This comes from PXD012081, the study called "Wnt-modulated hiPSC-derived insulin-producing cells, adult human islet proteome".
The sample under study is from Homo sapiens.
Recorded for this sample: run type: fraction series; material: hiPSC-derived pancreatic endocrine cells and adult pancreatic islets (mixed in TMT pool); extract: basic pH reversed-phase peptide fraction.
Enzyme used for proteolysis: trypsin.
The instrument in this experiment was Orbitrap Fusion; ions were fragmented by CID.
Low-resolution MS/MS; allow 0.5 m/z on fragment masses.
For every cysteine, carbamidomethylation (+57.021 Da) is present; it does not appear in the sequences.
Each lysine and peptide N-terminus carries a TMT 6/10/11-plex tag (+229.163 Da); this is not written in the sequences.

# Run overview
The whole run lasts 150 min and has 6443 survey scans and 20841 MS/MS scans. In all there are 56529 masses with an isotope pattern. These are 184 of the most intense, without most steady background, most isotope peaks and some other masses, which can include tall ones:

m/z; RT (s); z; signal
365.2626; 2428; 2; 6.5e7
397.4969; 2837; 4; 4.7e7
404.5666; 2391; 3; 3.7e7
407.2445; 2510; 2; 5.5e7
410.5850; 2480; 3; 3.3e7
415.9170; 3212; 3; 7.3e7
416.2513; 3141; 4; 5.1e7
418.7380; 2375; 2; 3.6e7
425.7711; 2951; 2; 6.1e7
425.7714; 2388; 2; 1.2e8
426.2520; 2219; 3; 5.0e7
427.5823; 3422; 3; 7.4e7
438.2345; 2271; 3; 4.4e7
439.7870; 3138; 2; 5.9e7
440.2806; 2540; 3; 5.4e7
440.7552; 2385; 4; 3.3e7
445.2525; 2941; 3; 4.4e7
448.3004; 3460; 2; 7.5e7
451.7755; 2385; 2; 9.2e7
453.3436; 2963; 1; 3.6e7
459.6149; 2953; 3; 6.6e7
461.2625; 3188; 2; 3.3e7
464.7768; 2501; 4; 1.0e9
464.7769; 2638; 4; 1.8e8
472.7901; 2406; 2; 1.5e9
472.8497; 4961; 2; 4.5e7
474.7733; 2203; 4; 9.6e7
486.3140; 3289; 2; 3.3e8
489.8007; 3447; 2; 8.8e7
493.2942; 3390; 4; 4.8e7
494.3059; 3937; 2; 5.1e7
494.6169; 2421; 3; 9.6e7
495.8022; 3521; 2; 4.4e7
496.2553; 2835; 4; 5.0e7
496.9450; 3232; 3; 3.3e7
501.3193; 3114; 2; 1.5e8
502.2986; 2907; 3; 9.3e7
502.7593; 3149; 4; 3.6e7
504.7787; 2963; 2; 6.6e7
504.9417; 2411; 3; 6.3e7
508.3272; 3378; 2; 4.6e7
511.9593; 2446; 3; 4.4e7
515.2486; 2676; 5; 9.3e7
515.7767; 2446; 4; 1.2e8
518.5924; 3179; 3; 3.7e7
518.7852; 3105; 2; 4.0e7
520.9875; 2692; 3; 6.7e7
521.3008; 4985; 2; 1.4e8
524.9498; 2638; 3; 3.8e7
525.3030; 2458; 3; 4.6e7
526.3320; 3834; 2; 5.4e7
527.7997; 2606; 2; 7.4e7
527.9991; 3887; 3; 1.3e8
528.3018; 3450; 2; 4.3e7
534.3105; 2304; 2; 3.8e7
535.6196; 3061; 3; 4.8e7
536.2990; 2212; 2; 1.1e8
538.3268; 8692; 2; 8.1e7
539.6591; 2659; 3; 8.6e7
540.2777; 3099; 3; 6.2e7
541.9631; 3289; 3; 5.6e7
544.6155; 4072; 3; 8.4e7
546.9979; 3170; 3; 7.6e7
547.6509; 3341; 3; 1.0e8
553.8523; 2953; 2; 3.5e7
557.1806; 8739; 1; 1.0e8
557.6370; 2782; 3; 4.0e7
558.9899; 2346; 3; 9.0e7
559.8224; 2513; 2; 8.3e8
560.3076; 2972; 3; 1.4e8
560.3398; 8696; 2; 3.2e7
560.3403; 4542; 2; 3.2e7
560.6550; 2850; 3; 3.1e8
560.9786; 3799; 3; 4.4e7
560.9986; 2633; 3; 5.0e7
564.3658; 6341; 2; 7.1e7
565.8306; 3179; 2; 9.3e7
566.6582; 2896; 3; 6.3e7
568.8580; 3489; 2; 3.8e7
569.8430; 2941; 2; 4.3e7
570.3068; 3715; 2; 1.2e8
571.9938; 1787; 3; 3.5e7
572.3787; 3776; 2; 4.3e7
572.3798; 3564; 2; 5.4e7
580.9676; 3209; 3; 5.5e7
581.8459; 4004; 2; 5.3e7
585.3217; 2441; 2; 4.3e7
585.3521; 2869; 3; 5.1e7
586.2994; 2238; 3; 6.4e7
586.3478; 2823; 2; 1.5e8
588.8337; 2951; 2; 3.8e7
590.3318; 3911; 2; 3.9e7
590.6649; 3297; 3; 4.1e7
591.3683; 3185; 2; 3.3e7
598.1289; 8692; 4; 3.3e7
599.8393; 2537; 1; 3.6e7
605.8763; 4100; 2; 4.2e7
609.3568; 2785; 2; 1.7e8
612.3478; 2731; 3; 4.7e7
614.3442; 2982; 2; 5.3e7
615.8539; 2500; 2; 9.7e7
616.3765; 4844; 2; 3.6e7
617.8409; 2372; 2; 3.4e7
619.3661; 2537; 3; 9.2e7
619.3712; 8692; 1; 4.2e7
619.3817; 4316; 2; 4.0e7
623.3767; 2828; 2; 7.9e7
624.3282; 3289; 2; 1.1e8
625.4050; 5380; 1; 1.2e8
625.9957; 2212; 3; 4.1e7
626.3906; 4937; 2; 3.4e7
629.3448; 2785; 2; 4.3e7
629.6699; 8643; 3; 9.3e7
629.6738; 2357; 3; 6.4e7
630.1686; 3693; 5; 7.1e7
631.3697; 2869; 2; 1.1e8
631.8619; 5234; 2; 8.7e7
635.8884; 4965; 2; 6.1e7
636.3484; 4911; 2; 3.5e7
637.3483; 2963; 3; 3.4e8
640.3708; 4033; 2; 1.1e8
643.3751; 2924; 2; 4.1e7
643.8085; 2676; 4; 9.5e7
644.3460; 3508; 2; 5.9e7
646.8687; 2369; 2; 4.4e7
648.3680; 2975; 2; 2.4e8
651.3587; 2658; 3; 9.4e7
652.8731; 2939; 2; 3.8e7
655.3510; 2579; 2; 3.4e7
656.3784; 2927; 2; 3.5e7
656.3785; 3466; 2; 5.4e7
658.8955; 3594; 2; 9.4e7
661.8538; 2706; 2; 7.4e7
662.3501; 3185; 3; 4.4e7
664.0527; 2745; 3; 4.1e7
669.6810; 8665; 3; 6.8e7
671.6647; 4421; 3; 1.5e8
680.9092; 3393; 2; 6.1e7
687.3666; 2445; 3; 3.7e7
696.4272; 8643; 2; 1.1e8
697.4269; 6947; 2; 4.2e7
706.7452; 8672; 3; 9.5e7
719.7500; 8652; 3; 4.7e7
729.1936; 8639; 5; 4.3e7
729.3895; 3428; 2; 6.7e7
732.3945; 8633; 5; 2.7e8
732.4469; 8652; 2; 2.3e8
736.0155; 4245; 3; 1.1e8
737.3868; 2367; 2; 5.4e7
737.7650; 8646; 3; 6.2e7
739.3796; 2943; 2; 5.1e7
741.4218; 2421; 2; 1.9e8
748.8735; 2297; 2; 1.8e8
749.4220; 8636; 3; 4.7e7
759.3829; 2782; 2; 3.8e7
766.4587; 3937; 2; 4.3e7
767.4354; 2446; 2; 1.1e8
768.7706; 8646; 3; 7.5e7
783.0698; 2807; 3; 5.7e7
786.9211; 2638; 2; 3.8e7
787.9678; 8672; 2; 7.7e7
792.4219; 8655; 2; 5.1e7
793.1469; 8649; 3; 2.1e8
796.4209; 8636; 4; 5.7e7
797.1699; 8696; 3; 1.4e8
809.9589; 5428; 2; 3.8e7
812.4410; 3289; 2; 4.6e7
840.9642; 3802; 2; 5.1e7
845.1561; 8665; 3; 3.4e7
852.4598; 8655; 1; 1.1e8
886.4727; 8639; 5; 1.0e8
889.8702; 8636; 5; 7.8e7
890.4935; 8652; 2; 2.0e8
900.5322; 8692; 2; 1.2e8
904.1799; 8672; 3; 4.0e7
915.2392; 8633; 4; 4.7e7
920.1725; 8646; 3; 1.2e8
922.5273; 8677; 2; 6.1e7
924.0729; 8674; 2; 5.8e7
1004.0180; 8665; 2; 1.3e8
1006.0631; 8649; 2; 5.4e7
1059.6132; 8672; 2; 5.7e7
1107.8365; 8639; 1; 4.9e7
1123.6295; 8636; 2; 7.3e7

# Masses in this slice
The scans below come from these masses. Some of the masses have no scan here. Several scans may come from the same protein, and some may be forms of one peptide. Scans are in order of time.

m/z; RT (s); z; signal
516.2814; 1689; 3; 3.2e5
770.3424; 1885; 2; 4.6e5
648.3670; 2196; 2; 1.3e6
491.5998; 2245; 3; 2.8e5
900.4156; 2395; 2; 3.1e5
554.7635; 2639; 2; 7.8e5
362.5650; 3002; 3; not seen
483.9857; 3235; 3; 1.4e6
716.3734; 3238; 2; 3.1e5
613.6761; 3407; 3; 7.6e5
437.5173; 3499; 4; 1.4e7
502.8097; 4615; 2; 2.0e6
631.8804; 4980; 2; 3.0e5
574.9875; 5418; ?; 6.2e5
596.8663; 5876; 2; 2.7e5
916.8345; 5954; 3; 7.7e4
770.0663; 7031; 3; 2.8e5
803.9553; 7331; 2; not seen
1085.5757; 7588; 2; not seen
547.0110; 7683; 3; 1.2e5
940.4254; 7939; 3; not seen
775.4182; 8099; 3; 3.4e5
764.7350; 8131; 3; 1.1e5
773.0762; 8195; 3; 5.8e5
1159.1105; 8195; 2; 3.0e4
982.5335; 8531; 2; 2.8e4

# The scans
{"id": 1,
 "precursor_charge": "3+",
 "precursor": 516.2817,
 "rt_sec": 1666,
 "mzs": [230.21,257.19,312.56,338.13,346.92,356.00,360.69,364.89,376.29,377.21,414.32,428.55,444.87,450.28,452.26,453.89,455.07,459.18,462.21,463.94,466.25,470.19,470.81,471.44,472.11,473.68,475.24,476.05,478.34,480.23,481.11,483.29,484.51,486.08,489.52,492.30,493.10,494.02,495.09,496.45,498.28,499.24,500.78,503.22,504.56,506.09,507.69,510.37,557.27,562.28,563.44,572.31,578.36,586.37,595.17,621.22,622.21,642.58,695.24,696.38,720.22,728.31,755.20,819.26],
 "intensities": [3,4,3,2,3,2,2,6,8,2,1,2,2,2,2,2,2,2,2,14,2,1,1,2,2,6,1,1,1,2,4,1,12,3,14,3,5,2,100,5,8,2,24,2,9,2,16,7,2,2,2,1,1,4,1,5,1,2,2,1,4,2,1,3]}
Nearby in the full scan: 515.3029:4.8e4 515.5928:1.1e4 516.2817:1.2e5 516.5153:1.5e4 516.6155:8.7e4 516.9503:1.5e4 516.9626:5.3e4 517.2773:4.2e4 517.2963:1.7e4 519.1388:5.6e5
What it could be: {"EM(ox)DVVSQHK": 0.99}
Fragment ions: 364.89 = y4++, 376.29 = y1+, 377.21 = y1+ isotope, 453.89 = b6++, 463.94 = y6++, 495.09 = y2-H2O+, 621.22 = b3+, 622.21 = b3+ isotope, 720.22 = b4+, 728.31 = y4+, 819.26 = b5+

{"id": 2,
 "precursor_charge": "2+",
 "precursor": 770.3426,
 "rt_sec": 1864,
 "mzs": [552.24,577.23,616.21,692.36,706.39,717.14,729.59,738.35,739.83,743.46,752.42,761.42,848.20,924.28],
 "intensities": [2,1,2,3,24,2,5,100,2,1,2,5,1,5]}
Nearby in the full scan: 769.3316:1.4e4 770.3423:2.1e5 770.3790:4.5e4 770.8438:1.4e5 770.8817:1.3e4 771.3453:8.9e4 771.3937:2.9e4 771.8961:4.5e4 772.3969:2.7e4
What it could be: {"QSNSYDM(ox)FM(ox)R": 0.60}
Fragment ions: 616.21 = y4+, 761.42 = parent-H2O++, 924.28 = b6+

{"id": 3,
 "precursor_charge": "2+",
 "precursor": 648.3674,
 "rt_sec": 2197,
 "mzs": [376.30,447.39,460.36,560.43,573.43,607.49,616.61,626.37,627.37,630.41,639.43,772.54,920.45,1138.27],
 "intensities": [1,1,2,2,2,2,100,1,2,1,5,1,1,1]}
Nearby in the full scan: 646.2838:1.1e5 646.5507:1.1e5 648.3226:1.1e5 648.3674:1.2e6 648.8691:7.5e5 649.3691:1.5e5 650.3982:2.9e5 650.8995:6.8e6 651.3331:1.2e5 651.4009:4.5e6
What it could be: {"TEM(ox)EIAK": 0.90}
Fragment ions: 376.30 = y1+, 447.39 = y2+, 560.43 = y3+, 607.49 = b3+, 639.43 = parent-H2O++, 920.45 = b6+

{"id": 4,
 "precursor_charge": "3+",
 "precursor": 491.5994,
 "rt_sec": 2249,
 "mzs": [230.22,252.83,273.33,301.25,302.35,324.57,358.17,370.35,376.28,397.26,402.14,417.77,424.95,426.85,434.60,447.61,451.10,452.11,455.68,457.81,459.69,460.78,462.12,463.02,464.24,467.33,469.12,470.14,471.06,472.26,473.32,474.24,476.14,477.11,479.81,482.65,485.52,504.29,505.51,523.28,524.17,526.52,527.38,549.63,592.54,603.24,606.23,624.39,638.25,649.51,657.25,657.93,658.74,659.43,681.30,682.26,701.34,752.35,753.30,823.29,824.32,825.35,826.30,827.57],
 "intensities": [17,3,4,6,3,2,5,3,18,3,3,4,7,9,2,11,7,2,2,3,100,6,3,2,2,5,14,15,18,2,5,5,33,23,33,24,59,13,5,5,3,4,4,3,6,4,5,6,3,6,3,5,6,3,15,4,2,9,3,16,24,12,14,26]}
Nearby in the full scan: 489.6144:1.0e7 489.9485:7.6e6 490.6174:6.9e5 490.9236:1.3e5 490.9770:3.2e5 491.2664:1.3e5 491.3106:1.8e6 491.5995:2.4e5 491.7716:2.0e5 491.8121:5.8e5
What it could be: {"M(ox)SSMTSVQK": 0.85}
Fragment ions: 376.28 = y1+, 426.85 = b6-H2O++, 464.24 = b2+, 476.14 = b7-H2O++, 485.52 = b7++, 504.29 = y2+, 523.28 = a3+

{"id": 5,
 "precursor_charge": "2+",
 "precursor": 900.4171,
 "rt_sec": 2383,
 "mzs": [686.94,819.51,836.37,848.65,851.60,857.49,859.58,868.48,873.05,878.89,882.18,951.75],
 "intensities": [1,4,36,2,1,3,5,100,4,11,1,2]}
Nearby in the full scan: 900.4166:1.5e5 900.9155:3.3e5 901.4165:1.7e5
What it could be: {"M(ox)GQMAMGGAM(ox)GINNR": 0.15, "MGQM(ox)AMGGAM(ox)GINNR": 0.10, "MGQMAM(ox)GGAM(ox)GINNR": 0.10, "M(ox)GQMAM(ox)GGAMGINNR": 0.10}
The doubt is over which residue is modified.
Fragment ions, assuming the first: -

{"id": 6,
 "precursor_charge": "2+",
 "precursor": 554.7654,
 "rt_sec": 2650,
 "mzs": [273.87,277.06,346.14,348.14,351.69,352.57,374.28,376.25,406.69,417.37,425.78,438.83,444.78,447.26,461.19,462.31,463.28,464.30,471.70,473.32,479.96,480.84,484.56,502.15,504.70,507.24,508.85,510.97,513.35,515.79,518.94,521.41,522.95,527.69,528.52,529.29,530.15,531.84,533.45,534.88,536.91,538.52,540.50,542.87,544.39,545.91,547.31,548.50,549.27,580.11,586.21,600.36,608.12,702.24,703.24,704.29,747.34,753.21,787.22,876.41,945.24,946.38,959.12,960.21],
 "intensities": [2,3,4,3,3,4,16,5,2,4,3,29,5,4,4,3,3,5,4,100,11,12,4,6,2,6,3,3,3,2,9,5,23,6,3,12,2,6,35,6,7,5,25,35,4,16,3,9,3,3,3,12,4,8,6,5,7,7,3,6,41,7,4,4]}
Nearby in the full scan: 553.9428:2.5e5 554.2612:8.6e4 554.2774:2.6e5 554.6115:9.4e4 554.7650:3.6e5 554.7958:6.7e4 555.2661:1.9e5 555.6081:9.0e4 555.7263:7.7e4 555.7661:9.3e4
What it could be: not identified

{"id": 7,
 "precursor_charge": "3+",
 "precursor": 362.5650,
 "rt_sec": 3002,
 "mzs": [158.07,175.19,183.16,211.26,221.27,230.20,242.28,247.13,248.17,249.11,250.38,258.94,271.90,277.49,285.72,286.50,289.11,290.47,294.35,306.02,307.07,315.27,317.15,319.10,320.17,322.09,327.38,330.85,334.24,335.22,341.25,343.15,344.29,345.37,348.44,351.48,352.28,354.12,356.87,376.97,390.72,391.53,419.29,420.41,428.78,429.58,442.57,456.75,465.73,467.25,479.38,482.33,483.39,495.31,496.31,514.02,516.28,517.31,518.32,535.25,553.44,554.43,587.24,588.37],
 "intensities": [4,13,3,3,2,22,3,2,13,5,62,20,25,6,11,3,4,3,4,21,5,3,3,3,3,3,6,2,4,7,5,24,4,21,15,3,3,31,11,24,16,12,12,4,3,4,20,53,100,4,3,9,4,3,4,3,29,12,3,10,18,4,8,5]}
What it could be: {"IRAPIMR": 0.99}
Fragment ions: 175.19 = y1+, 250.38 = b2++, 258.94 = y4++, 285.72 = b3++ or y5-NH3++, 306.02 = y2+, 315.27 = a1+, 343.15 = b1+, 356.87 = parent-H2O+++, 390.72 = b5++, 419.29 = y3+, 420.41 = y3+ isotope, 456.75 = b6++, 482.33 = b2-NH3+, 483.39 = b2-NH3+ isotope, 516.28 = y4+, 517.31 = y4+ isotope, 553.44 = b3-NH3+, 554.43 = b3-NH3+ isotope, 587.24 = y5+

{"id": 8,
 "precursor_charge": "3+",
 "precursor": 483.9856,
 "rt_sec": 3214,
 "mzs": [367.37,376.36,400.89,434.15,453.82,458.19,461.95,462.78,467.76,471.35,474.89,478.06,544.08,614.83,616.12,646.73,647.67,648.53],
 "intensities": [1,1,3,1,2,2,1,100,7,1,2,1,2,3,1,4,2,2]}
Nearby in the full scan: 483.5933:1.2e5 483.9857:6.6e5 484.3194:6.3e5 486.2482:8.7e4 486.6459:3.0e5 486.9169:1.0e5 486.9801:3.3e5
What it could be: {"KM(ox)GGLLK": 0.90}
Fragment ions: -

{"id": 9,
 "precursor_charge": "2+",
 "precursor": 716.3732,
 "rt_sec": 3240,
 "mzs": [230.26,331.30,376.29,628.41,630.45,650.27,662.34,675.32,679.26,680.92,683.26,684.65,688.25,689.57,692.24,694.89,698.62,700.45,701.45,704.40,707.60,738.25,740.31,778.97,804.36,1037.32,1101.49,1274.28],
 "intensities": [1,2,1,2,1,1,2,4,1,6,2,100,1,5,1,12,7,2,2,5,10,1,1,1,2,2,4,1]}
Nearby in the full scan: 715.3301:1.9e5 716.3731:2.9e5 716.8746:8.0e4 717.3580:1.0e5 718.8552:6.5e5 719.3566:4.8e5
What it could be: {"TFMEM(ox)NGK": 0.70}
Fragment ions: 331.30 = b1+, 376.29 = y1+, 707.60 = parent-H2O++, 1101.49 = y7+

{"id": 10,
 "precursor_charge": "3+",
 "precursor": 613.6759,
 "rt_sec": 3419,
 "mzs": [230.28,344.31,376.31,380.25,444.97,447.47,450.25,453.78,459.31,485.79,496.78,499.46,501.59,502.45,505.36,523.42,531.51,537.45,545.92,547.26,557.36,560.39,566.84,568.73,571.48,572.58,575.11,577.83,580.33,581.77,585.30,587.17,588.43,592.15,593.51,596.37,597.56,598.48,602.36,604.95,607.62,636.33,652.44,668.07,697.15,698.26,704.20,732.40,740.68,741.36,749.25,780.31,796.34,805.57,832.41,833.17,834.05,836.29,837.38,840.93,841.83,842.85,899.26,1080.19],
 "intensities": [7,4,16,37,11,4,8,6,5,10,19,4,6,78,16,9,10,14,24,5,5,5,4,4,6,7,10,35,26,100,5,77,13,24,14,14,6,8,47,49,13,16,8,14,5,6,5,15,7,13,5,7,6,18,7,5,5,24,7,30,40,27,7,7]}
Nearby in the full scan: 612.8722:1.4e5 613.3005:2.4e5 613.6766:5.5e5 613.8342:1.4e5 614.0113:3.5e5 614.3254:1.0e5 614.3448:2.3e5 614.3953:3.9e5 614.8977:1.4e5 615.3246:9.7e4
What it could be: {"KGDEDSLMEK": 0.99}
Fragment ions: 376.31 = y1+, 380.25 = b3++, 444.97 = b4++, 502.45 = b5++, 505.36 = y2+, 545.92 = b6++, 587.17 = b1+, 593.51 = b7-H2O++, 598.48 = y8++, 602.36 = b7++, 607.62 = parent-H2O+++, 636.33 = y3+, 668.07 = b8++, 732.40 = b9++ or y4-NH3+, 741.36 = b3-H2O+, 836.29 = y5+, 837.38 = y5+ isotope

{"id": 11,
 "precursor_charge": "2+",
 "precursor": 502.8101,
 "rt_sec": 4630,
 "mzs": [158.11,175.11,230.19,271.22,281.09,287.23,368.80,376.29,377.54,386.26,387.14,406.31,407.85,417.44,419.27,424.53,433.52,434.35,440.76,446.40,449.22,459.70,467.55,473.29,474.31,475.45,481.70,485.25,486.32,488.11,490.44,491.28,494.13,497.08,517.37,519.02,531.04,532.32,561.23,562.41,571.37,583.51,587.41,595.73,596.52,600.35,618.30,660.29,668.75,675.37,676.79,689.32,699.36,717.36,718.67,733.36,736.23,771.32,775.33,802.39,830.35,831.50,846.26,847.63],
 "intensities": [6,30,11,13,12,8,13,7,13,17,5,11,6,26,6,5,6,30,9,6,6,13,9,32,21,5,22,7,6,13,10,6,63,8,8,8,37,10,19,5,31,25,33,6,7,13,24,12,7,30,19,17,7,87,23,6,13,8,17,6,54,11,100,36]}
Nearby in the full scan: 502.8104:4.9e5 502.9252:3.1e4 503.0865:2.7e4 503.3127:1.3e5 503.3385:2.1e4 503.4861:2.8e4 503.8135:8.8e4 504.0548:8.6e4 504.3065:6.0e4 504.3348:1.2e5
What it could be: {"GFPSVLR": 0.99}
Fragment ions: 158.11 = y1-NH3+, 175.11 = y1+, 271.22 = y2-NH3+, 287.23 = b1+, 406.31 = a2+, 434.35 = b2+, 494.13 = parent-H2O++, 531.04 = b3+, 571.37 = y5+, 600.35 = b4-H2O+, 618.30 = b4+, 699.36 = b5-H2O+, 717.36 = b5+, 718.67 = y6+, 830.35 = b6+, 831.50 = b6+ isotope

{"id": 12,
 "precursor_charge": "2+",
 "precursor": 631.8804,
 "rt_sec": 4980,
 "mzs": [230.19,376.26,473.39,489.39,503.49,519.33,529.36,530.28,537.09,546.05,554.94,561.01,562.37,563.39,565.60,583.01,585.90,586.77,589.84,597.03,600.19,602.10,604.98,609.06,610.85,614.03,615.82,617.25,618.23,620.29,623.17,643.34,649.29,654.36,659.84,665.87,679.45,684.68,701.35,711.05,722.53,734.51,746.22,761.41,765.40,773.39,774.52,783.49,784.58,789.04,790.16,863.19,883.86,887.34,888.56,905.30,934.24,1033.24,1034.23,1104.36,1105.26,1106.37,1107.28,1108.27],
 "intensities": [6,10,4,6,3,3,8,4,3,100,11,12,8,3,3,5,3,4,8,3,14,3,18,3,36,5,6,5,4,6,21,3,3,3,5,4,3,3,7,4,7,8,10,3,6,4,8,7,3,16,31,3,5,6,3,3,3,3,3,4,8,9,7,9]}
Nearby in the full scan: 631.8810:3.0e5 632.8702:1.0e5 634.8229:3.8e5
What it could be: {"GLENMLK": 0.70, "NEIGMLK": 0.20}
The fragments do not clearly separate these candidates.
Fragment ions, assuming the first: 376.26 = y1+, 489.39 = y2+, 529.36 = b3+, 623.17 = parent-H2O++, 643.34 = b4+, 734.51 = y4+, 774.52 = b5+

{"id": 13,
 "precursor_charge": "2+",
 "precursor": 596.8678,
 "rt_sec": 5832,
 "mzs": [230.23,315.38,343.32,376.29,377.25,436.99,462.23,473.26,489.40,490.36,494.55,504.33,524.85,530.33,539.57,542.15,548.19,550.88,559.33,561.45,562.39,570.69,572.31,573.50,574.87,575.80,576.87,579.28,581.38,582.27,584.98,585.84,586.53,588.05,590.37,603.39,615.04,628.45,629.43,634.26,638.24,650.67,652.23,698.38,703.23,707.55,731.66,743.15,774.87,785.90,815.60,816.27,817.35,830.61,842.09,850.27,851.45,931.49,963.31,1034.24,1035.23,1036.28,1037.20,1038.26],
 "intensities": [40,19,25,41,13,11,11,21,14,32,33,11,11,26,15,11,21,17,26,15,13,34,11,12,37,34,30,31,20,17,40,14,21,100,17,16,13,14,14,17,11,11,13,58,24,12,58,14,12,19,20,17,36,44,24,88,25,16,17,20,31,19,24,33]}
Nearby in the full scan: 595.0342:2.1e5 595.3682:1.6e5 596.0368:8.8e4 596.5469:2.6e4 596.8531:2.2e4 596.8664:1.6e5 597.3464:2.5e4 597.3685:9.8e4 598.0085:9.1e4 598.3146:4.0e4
What it could be: {"IFLQVTSR": 0.99}
Fragment ions: 315.38 = a1+, 343.32 = b1+, 462.23 = y4+ or a2+, 490.36 = b2+, 588.05 = parent-H2O++, 590.37 = y5+, 603.39 = b3+, 731.66 = b4+, 830.61 = b5+, 850.27 = y7+, 851.45 = y7+ isotope, 931.49 = b6+

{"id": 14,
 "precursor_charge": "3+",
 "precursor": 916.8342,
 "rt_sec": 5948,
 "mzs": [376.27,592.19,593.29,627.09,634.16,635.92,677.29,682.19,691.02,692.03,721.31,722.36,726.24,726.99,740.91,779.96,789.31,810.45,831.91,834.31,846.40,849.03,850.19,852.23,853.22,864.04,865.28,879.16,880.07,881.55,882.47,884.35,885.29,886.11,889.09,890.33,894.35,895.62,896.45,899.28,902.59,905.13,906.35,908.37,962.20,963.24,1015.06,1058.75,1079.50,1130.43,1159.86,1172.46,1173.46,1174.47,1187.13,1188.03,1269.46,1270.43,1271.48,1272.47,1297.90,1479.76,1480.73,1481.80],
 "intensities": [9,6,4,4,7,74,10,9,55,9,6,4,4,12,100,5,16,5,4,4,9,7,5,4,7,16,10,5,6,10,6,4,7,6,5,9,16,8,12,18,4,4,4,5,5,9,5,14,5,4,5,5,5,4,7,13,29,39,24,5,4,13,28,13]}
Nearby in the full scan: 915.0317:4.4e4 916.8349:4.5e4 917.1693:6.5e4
What it could be: {"SDSDKSSSQVPPILQETDK": 0.99}
Fragment ions: 376.27 = y1+, 592.19 = y3+, 634.16 = b4+, 682.19 = b9-H2O++ or b9-NH3++, 691.02 = b9++, 721.31 = y4+, 779.96 = b11-H2O++, 789.31 = b11++, 894.35 = b13++, 1187.13 = b18++, 1479.76 = b10+

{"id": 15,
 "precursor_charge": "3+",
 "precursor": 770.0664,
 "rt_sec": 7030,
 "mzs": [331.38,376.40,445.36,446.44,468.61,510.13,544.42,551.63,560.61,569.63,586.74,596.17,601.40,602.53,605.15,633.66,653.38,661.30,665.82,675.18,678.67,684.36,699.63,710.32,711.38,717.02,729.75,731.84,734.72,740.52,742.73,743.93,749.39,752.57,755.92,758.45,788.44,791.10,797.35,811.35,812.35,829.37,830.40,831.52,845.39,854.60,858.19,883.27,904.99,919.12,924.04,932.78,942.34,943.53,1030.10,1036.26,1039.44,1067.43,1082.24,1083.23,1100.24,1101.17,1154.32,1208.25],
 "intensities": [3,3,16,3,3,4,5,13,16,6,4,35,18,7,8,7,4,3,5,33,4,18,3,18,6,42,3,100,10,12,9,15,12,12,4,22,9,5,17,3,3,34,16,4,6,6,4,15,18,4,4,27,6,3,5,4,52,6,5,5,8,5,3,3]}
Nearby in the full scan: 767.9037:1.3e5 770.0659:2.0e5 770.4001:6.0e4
What it could be: {"M(ox)VSM(ox)PQTTAGTILDGVNVGR": 0.99}
Fragment ions: 331.38 = y3+, 445.36 = y4+, 446.44 = y4+ isotope, 544.42 = y5+, 601.40 = y6+, 602.53 = y6+ isotope, 675.18 = b11-H2O++, 710.32 = b4+, 711.38 = b4+ isotope, 740.52 = b12++, 797.35 = b13++, 829.37 = y8+, 830.40 = y8+ isotope, 854.60 = b14++, 883.27 = b15++, 932.78 = b16++, 1039.44 = b18++

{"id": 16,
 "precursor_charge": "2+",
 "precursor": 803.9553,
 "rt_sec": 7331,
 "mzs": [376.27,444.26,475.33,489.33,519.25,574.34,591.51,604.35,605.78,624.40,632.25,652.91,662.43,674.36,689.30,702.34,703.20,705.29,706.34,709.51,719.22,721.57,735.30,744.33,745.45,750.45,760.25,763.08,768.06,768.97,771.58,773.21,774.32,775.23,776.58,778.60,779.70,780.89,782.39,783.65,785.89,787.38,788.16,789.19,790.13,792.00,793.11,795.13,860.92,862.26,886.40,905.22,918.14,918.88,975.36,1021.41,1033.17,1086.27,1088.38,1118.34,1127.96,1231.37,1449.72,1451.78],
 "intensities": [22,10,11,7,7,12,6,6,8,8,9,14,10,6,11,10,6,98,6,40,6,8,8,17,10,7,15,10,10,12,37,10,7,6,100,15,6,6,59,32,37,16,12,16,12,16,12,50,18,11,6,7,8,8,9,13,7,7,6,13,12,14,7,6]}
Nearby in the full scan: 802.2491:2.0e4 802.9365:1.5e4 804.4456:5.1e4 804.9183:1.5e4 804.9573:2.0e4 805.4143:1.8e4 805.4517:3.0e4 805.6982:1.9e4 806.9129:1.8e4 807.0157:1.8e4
What it could be: {"CEILCNVIK": 0.75, "ECLSVWNIK": 0.15}
The fragments do not clearly separate these candidates.
Fragment ions, assuming the first: 376.27 = y1+, 489.33 = y2+, 519.25 = b2+, 604.35 = a3+, 632.25 = b3+, 702.34 = y4+, 795.13 = parent-H2O++, 862.26 = y5+, 905.22 = b5+, 975.36 = y6+, 1088.38 = y7+, 1118.34 = b7+, 1231.37 = b8+

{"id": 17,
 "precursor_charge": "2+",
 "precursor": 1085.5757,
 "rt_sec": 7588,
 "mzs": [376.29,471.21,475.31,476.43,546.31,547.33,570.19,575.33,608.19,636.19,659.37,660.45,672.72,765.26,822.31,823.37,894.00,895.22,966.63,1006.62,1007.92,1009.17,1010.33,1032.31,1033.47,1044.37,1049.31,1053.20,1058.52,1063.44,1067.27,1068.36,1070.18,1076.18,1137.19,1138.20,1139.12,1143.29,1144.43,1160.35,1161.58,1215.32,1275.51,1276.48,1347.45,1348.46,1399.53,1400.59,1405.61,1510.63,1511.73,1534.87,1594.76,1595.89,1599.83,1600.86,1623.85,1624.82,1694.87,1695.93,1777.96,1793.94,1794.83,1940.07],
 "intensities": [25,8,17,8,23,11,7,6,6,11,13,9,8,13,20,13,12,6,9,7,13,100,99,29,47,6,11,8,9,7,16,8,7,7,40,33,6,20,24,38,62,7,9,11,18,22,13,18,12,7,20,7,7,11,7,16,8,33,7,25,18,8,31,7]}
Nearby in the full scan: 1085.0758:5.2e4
What it could be: {"YGGEEEDQ(deam)PIYLAVK": 0.45}
Fragment ions: 376.29 = y1+, 475.31 = y2+, 546.31 = y3+, 608.19 = a4+, 636.19 = b4+, 659.37 = y4+, 765.26 = b5+, 822.31 = y5+, 823.37 = y5+ isotope, 1009.17 = b7+, 1032.31 = y7+, 1161.58 = y8+, 1276.48 = y9+, 1348.46 = b10+, 1405.61 = y10+, 1511.73 = b11+, 1534.87 = y11+, 1624.82 = b12+, 1695.93 = b13+, 1777.96 = y14+, 1794.83 = b14+

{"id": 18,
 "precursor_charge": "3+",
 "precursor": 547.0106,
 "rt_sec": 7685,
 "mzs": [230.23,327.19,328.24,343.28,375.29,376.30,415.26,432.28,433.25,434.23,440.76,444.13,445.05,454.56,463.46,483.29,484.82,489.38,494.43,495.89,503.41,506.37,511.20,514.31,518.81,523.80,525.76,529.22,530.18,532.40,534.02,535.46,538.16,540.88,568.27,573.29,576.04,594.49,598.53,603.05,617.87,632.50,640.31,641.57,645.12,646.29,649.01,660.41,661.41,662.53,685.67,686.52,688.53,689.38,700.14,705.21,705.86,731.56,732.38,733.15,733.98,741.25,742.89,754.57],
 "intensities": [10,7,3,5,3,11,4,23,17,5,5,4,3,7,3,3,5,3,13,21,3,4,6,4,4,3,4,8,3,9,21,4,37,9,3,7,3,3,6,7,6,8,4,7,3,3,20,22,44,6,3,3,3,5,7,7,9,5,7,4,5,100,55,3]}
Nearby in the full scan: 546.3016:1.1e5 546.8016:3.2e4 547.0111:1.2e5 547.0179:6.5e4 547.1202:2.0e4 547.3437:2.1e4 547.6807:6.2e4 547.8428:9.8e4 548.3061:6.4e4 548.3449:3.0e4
What it could be: {"LTEWFKK": 0.99}
Fragment ions: 343.28 = b1+, 376.30 = y1+, 534.02 = y4++, 573.29 = b3+, 632.50 = b6++, 649.01 = y6++

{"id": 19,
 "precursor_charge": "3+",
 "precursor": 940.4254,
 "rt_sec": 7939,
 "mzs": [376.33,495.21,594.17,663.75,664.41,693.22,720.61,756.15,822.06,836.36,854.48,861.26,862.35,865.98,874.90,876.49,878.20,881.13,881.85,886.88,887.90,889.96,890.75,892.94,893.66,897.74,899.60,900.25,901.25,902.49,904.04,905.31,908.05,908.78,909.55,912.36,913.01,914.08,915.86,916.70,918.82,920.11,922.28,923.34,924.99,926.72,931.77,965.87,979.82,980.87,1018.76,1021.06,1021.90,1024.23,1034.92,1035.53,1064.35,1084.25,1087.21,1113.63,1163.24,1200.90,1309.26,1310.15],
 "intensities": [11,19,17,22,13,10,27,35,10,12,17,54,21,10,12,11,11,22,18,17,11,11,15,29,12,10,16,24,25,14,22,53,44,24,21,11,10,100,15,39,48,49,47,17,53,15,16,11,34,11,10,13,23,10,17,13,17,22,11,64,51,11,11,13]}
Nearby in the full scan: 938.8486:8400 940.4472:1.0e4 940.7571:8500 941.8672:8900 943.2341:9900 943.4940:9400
What it could be: {"YYEHEFVELACQCPAVVCCR": 0.99}
Fragment ions: 495.21 = y3+, 594.17 = y4+, 663.75 = b8++, 693.22 = y5+, 720.61 = b9++, 756.15 = b10++, 836.36 = b11++, 861.26 = y7+ or y14++, 900.25 = b12++, 979.82 = b13++, 1064.35 = b15++, 1113.63 = b16++, 1163.24 = b17++

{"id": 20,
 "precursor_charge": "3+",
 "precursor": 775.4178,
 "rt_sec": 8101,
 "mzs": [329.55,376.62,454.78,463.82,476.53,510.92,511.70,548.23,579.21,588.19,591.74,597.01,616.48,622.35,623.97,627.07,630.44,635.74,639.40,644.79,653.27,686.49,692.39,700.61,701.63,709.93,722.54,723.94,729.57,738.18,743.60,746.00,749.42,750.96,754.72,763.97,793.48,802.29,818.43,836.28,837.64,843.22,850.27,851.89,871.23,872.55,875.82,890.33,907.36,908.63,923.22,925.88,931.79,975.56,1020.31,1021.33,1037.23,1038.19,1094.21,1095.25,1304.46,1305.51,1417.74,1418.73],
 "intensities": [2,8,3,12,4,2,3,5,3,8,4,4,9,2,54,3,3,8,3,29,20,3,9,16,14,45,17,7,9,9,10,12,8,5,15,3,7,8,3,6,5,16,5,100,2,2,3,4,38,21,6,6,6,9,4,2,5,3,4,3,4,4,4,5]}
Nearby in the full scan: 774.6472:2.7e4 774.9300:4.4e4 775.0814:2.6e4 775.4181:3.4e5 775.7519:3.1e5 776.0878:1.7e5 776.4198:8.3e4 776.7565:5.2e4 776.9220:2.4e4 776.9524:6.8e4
What it could be: {"VFDGTSSNGPLLGQVCSK": 0.99}
Fragment ions: 376.62 = y1+, 476.53 = b2+, 510.92 = y7++, 630.44 = b4-H2O+, 635.74 = y10-H2O++ or y10-NH3++, 644.79 = y10++, 653.27 = b11++, 692.39 = y11-H2O++, 700.61 = b12-H2O++, 722.54 = y4+, 738.18 = b13++, 749.42 = b5+, 802.29 = b14++, 818.43 = b6-H2O+, 851.89 = b15++, 907.36 = y6+, 931.79 = b16++, 1417.74 = b12+, 1418.73 = b12+ isotope

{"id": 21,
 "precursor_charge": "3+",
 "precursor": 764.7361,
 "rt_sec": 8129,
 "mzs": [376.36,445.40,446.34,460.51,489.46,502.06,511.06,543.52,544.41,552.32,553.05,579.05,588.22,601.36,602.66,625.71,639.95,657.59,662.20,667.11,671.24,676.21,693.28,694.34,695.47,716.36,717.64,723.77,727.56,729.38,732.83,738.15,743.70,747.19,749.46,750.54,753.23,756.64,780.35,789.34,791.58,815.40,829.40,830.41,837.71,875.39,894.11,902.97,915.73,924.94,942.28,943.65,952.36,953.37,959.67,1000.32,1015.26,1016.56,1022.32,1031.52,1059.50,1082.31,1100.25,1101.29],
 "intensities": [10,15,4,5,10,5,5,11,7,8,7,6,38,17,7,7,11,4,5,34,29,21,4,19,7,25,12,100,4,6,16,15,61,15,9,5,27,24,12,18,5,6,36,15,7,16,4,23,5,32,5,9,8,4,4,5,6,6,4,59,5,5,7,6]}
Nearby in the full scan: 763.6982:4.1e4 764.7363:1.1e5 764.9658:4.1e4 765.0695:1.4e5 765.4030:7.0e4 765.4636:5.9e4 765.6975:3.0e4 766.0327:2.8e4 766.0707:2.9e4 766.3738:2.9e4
Relative to scan 15, this peptide measures about 15.99 Da lighter. Shared peaks include that scan's y6+ and y8+. Shifted by that mass, divided by the ion's charge: scan 15's b4+ to 694.34, b12++ to 732.83, b13++ to 789.34, b15++ to 875.39, b16++ to 924.94.
What it could be: {"M(ox)VSMPQTTAGTILDGVNVGR": 0.55, "MVSM(ox)PQTTAGTILDGVNVGR": 0.30}
The doubt is over which residue is modified.
Fragment ions, assuming the first: 601.36 = y6+, 667.11 = b11-H2O++, 676.21 = b11++ or b4-H2O+, 694.34 = b4+, 695.47 = b4+ isotope, 716.36 = y7+, 732.83 = b12++, 789.34 = b13++, 829.40 = y8+, 830.41 = y8+ isotope, 875.39 = b15++, 924.94 = b16++, 1031.52 = b18++, 1059.50 = b19++

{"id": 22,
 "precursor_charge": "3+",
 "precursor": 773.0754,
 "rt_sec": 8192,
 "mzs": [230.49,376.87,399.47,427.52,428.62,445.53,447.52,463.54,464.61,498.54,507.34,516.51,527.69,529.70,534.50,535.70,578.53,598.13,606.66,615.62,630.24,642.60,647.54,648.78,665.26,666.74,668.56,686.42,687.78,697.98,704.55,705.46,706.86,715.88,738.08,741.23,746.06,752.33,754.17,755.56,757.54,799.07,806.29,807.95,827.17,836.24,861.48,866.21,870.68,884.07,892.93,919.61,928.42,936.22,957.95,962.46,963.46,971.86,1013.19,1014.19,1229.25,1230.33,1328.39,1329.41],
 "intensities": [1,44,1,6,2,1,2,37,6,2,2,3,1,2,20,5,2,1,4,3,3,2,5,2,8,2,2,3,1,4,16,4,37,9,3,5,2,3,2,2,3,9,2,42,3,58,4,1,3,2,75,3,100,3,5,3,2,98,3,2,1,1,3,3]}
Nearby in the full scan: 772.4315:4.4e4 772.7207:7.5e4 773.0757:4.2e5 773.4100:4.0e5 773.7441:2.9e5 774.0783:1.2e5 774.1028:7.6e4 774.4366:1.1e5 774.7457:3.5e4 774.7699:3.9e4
What it could be: {"M(ox)SSNSNFSEVTLAGLASK": 0.99}
Fragment ions: 376.87 = b5++, 463.54 = y2+, 464.61 = y2+ isotope, 516.51 = y3-H2O+, 534.50 = y3+, 615.62 = b9++, 647.54 = y4+, 665.26 = b4+ or b10++, 704.55 = y5+, 705.46 = y5+ isotope, 752.33 = b5+, 757.54 = y6-H2O+, 836.24 = b14++, 870.68 = y7-H2O+, 892.93 = b15++, 928.42 = b16++, 971.86 = b17++

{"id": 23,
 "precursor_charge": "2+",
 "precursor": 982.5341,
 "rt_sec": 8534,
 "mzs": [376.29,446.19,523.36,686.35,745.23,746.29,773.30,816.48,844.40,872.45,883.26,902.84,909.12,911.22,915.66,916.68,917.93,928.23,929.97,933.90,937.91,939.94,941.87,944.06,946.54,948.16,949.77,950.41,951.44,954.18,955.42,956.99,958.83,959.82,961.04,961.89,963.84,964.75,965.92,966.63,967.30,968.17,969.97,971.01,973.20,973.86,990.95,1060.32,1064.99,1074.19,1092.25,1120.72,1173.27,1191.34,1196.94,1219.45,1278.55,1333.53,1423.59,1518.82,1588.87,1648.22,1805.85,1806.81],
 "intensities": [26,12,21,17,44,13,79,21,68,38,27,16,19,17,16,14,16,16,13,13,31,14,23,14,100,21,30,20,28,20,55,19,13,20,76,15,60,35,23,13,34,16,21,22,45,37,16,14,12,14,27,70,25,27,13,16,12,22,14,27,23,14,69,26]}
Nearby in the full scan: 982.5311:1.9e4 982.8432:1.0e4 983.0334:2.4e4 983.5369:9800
What it could be: {"SEGGANVFTVSYFK": 0.99}
Fragment ions: 376.29 = y1+, 446.19 = b2+, 523.36 = y2+, 686.35 = y3+, 745.23 = b6+, 746.29 = b6+ isotope, 773.30 = y4+, 844.40 = b7+, 872.45 = y5+, 973.86 = parent-H2O++, 1120.72 = y7+, 1219.45 = y8+, 1278.55 = b11+, 1333.53 = y9+, 1423.59 = b12-H2O+, 1518.82 = y12+, 1588.87 = b13+

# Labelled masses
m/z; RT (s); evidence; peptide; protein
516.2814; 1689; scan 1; EM(ox)DVVSQHK; GCN1
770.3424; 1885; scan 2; QSNSYDM(ox)FM(ox)R (uncertain); DARS1, if the peptide is right
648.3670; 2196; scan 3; TEM(ox)EIAK; LMOD1
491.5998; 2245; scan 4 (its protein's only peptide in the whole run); M(ox)SSMTSVQK; DDX31 (rests on one peptide)
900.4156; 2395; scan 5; M(ox)GQMAMGGAM(ox)GINNR (only a guess); NONO, if the peptide is right
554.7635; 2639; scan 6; no label; -
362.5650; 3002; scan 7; IRAPIMR; NUP210
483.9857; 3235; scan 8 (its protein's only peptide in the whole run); KM(ox)GGLLK; MT-ND5 (rests on one peptide)
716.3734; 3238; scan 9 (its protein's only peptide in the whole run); TFMEM(ox)NGK (uncertain); PPP2R5B, if the peptide is right (rests on one peptide)
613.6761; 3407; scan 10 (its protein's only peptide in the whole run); KGDEDSLMEK; DNMBP (rests on one peptide)
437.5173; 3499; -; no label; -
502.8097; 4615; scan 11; GFPSVLR; IGHM (or a close relative)
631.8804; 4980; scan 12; GLENMLK (uncertain); GLB1L, if the peptide is right
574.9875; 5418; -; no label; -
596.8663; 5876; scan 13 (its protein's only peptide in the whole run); IFLQVTSR; TBCC (rests on one peptide)
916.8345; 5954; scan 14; SDSDKSSSQVPPILQETDK; MTDH
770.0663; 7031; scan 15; M(ox)VSM(ox)PQTTAGTILDGVNVGR; SVIL
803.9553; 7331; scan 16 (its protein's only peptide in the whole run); CEILCNVIK (uncertain); PEX1, if the peptide is right (rests on one peptide)
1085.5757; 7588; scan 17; YGGEEEDQ(deam)PIYLAVK (only a guess); NENF, if the peptide is right
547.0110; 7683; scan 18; LTEWFKK; GCN1
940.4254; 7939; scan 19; YYEHEFVELACQCPAVVCCR; ATP9B
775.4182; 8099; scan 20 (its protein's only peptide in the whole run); VFDGTSSNGPLLGQVCSK; CUZD1 (rests on one peptide)
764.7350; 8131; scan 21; M(ox)VSMPQTTAGTILDGVNVGR (site uncertain); SVIL
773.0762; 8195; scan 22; M(ox)SSNSNFSEVTLAGLASK; SVIL
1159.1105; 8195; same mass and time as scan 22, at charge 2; M(ox)SSNSNFSEVTLAGLASK; SVIL
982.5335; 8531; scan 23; SEGGANVFTVSYFK; DARS1

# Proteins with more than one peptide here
- Scans 1 and 18: 2 peptides of Stalled ribosome sensor GCN1 (GCN1, Q92616). These scans cover residues 212-220 and 425-431 of its 2671 residues.
- Scans 15, 21 and 22: 2 peptides of Supervillin (SVIL, O95425). These scans cover residues 1398-1415 and 1715-1734 of its 2214 residues.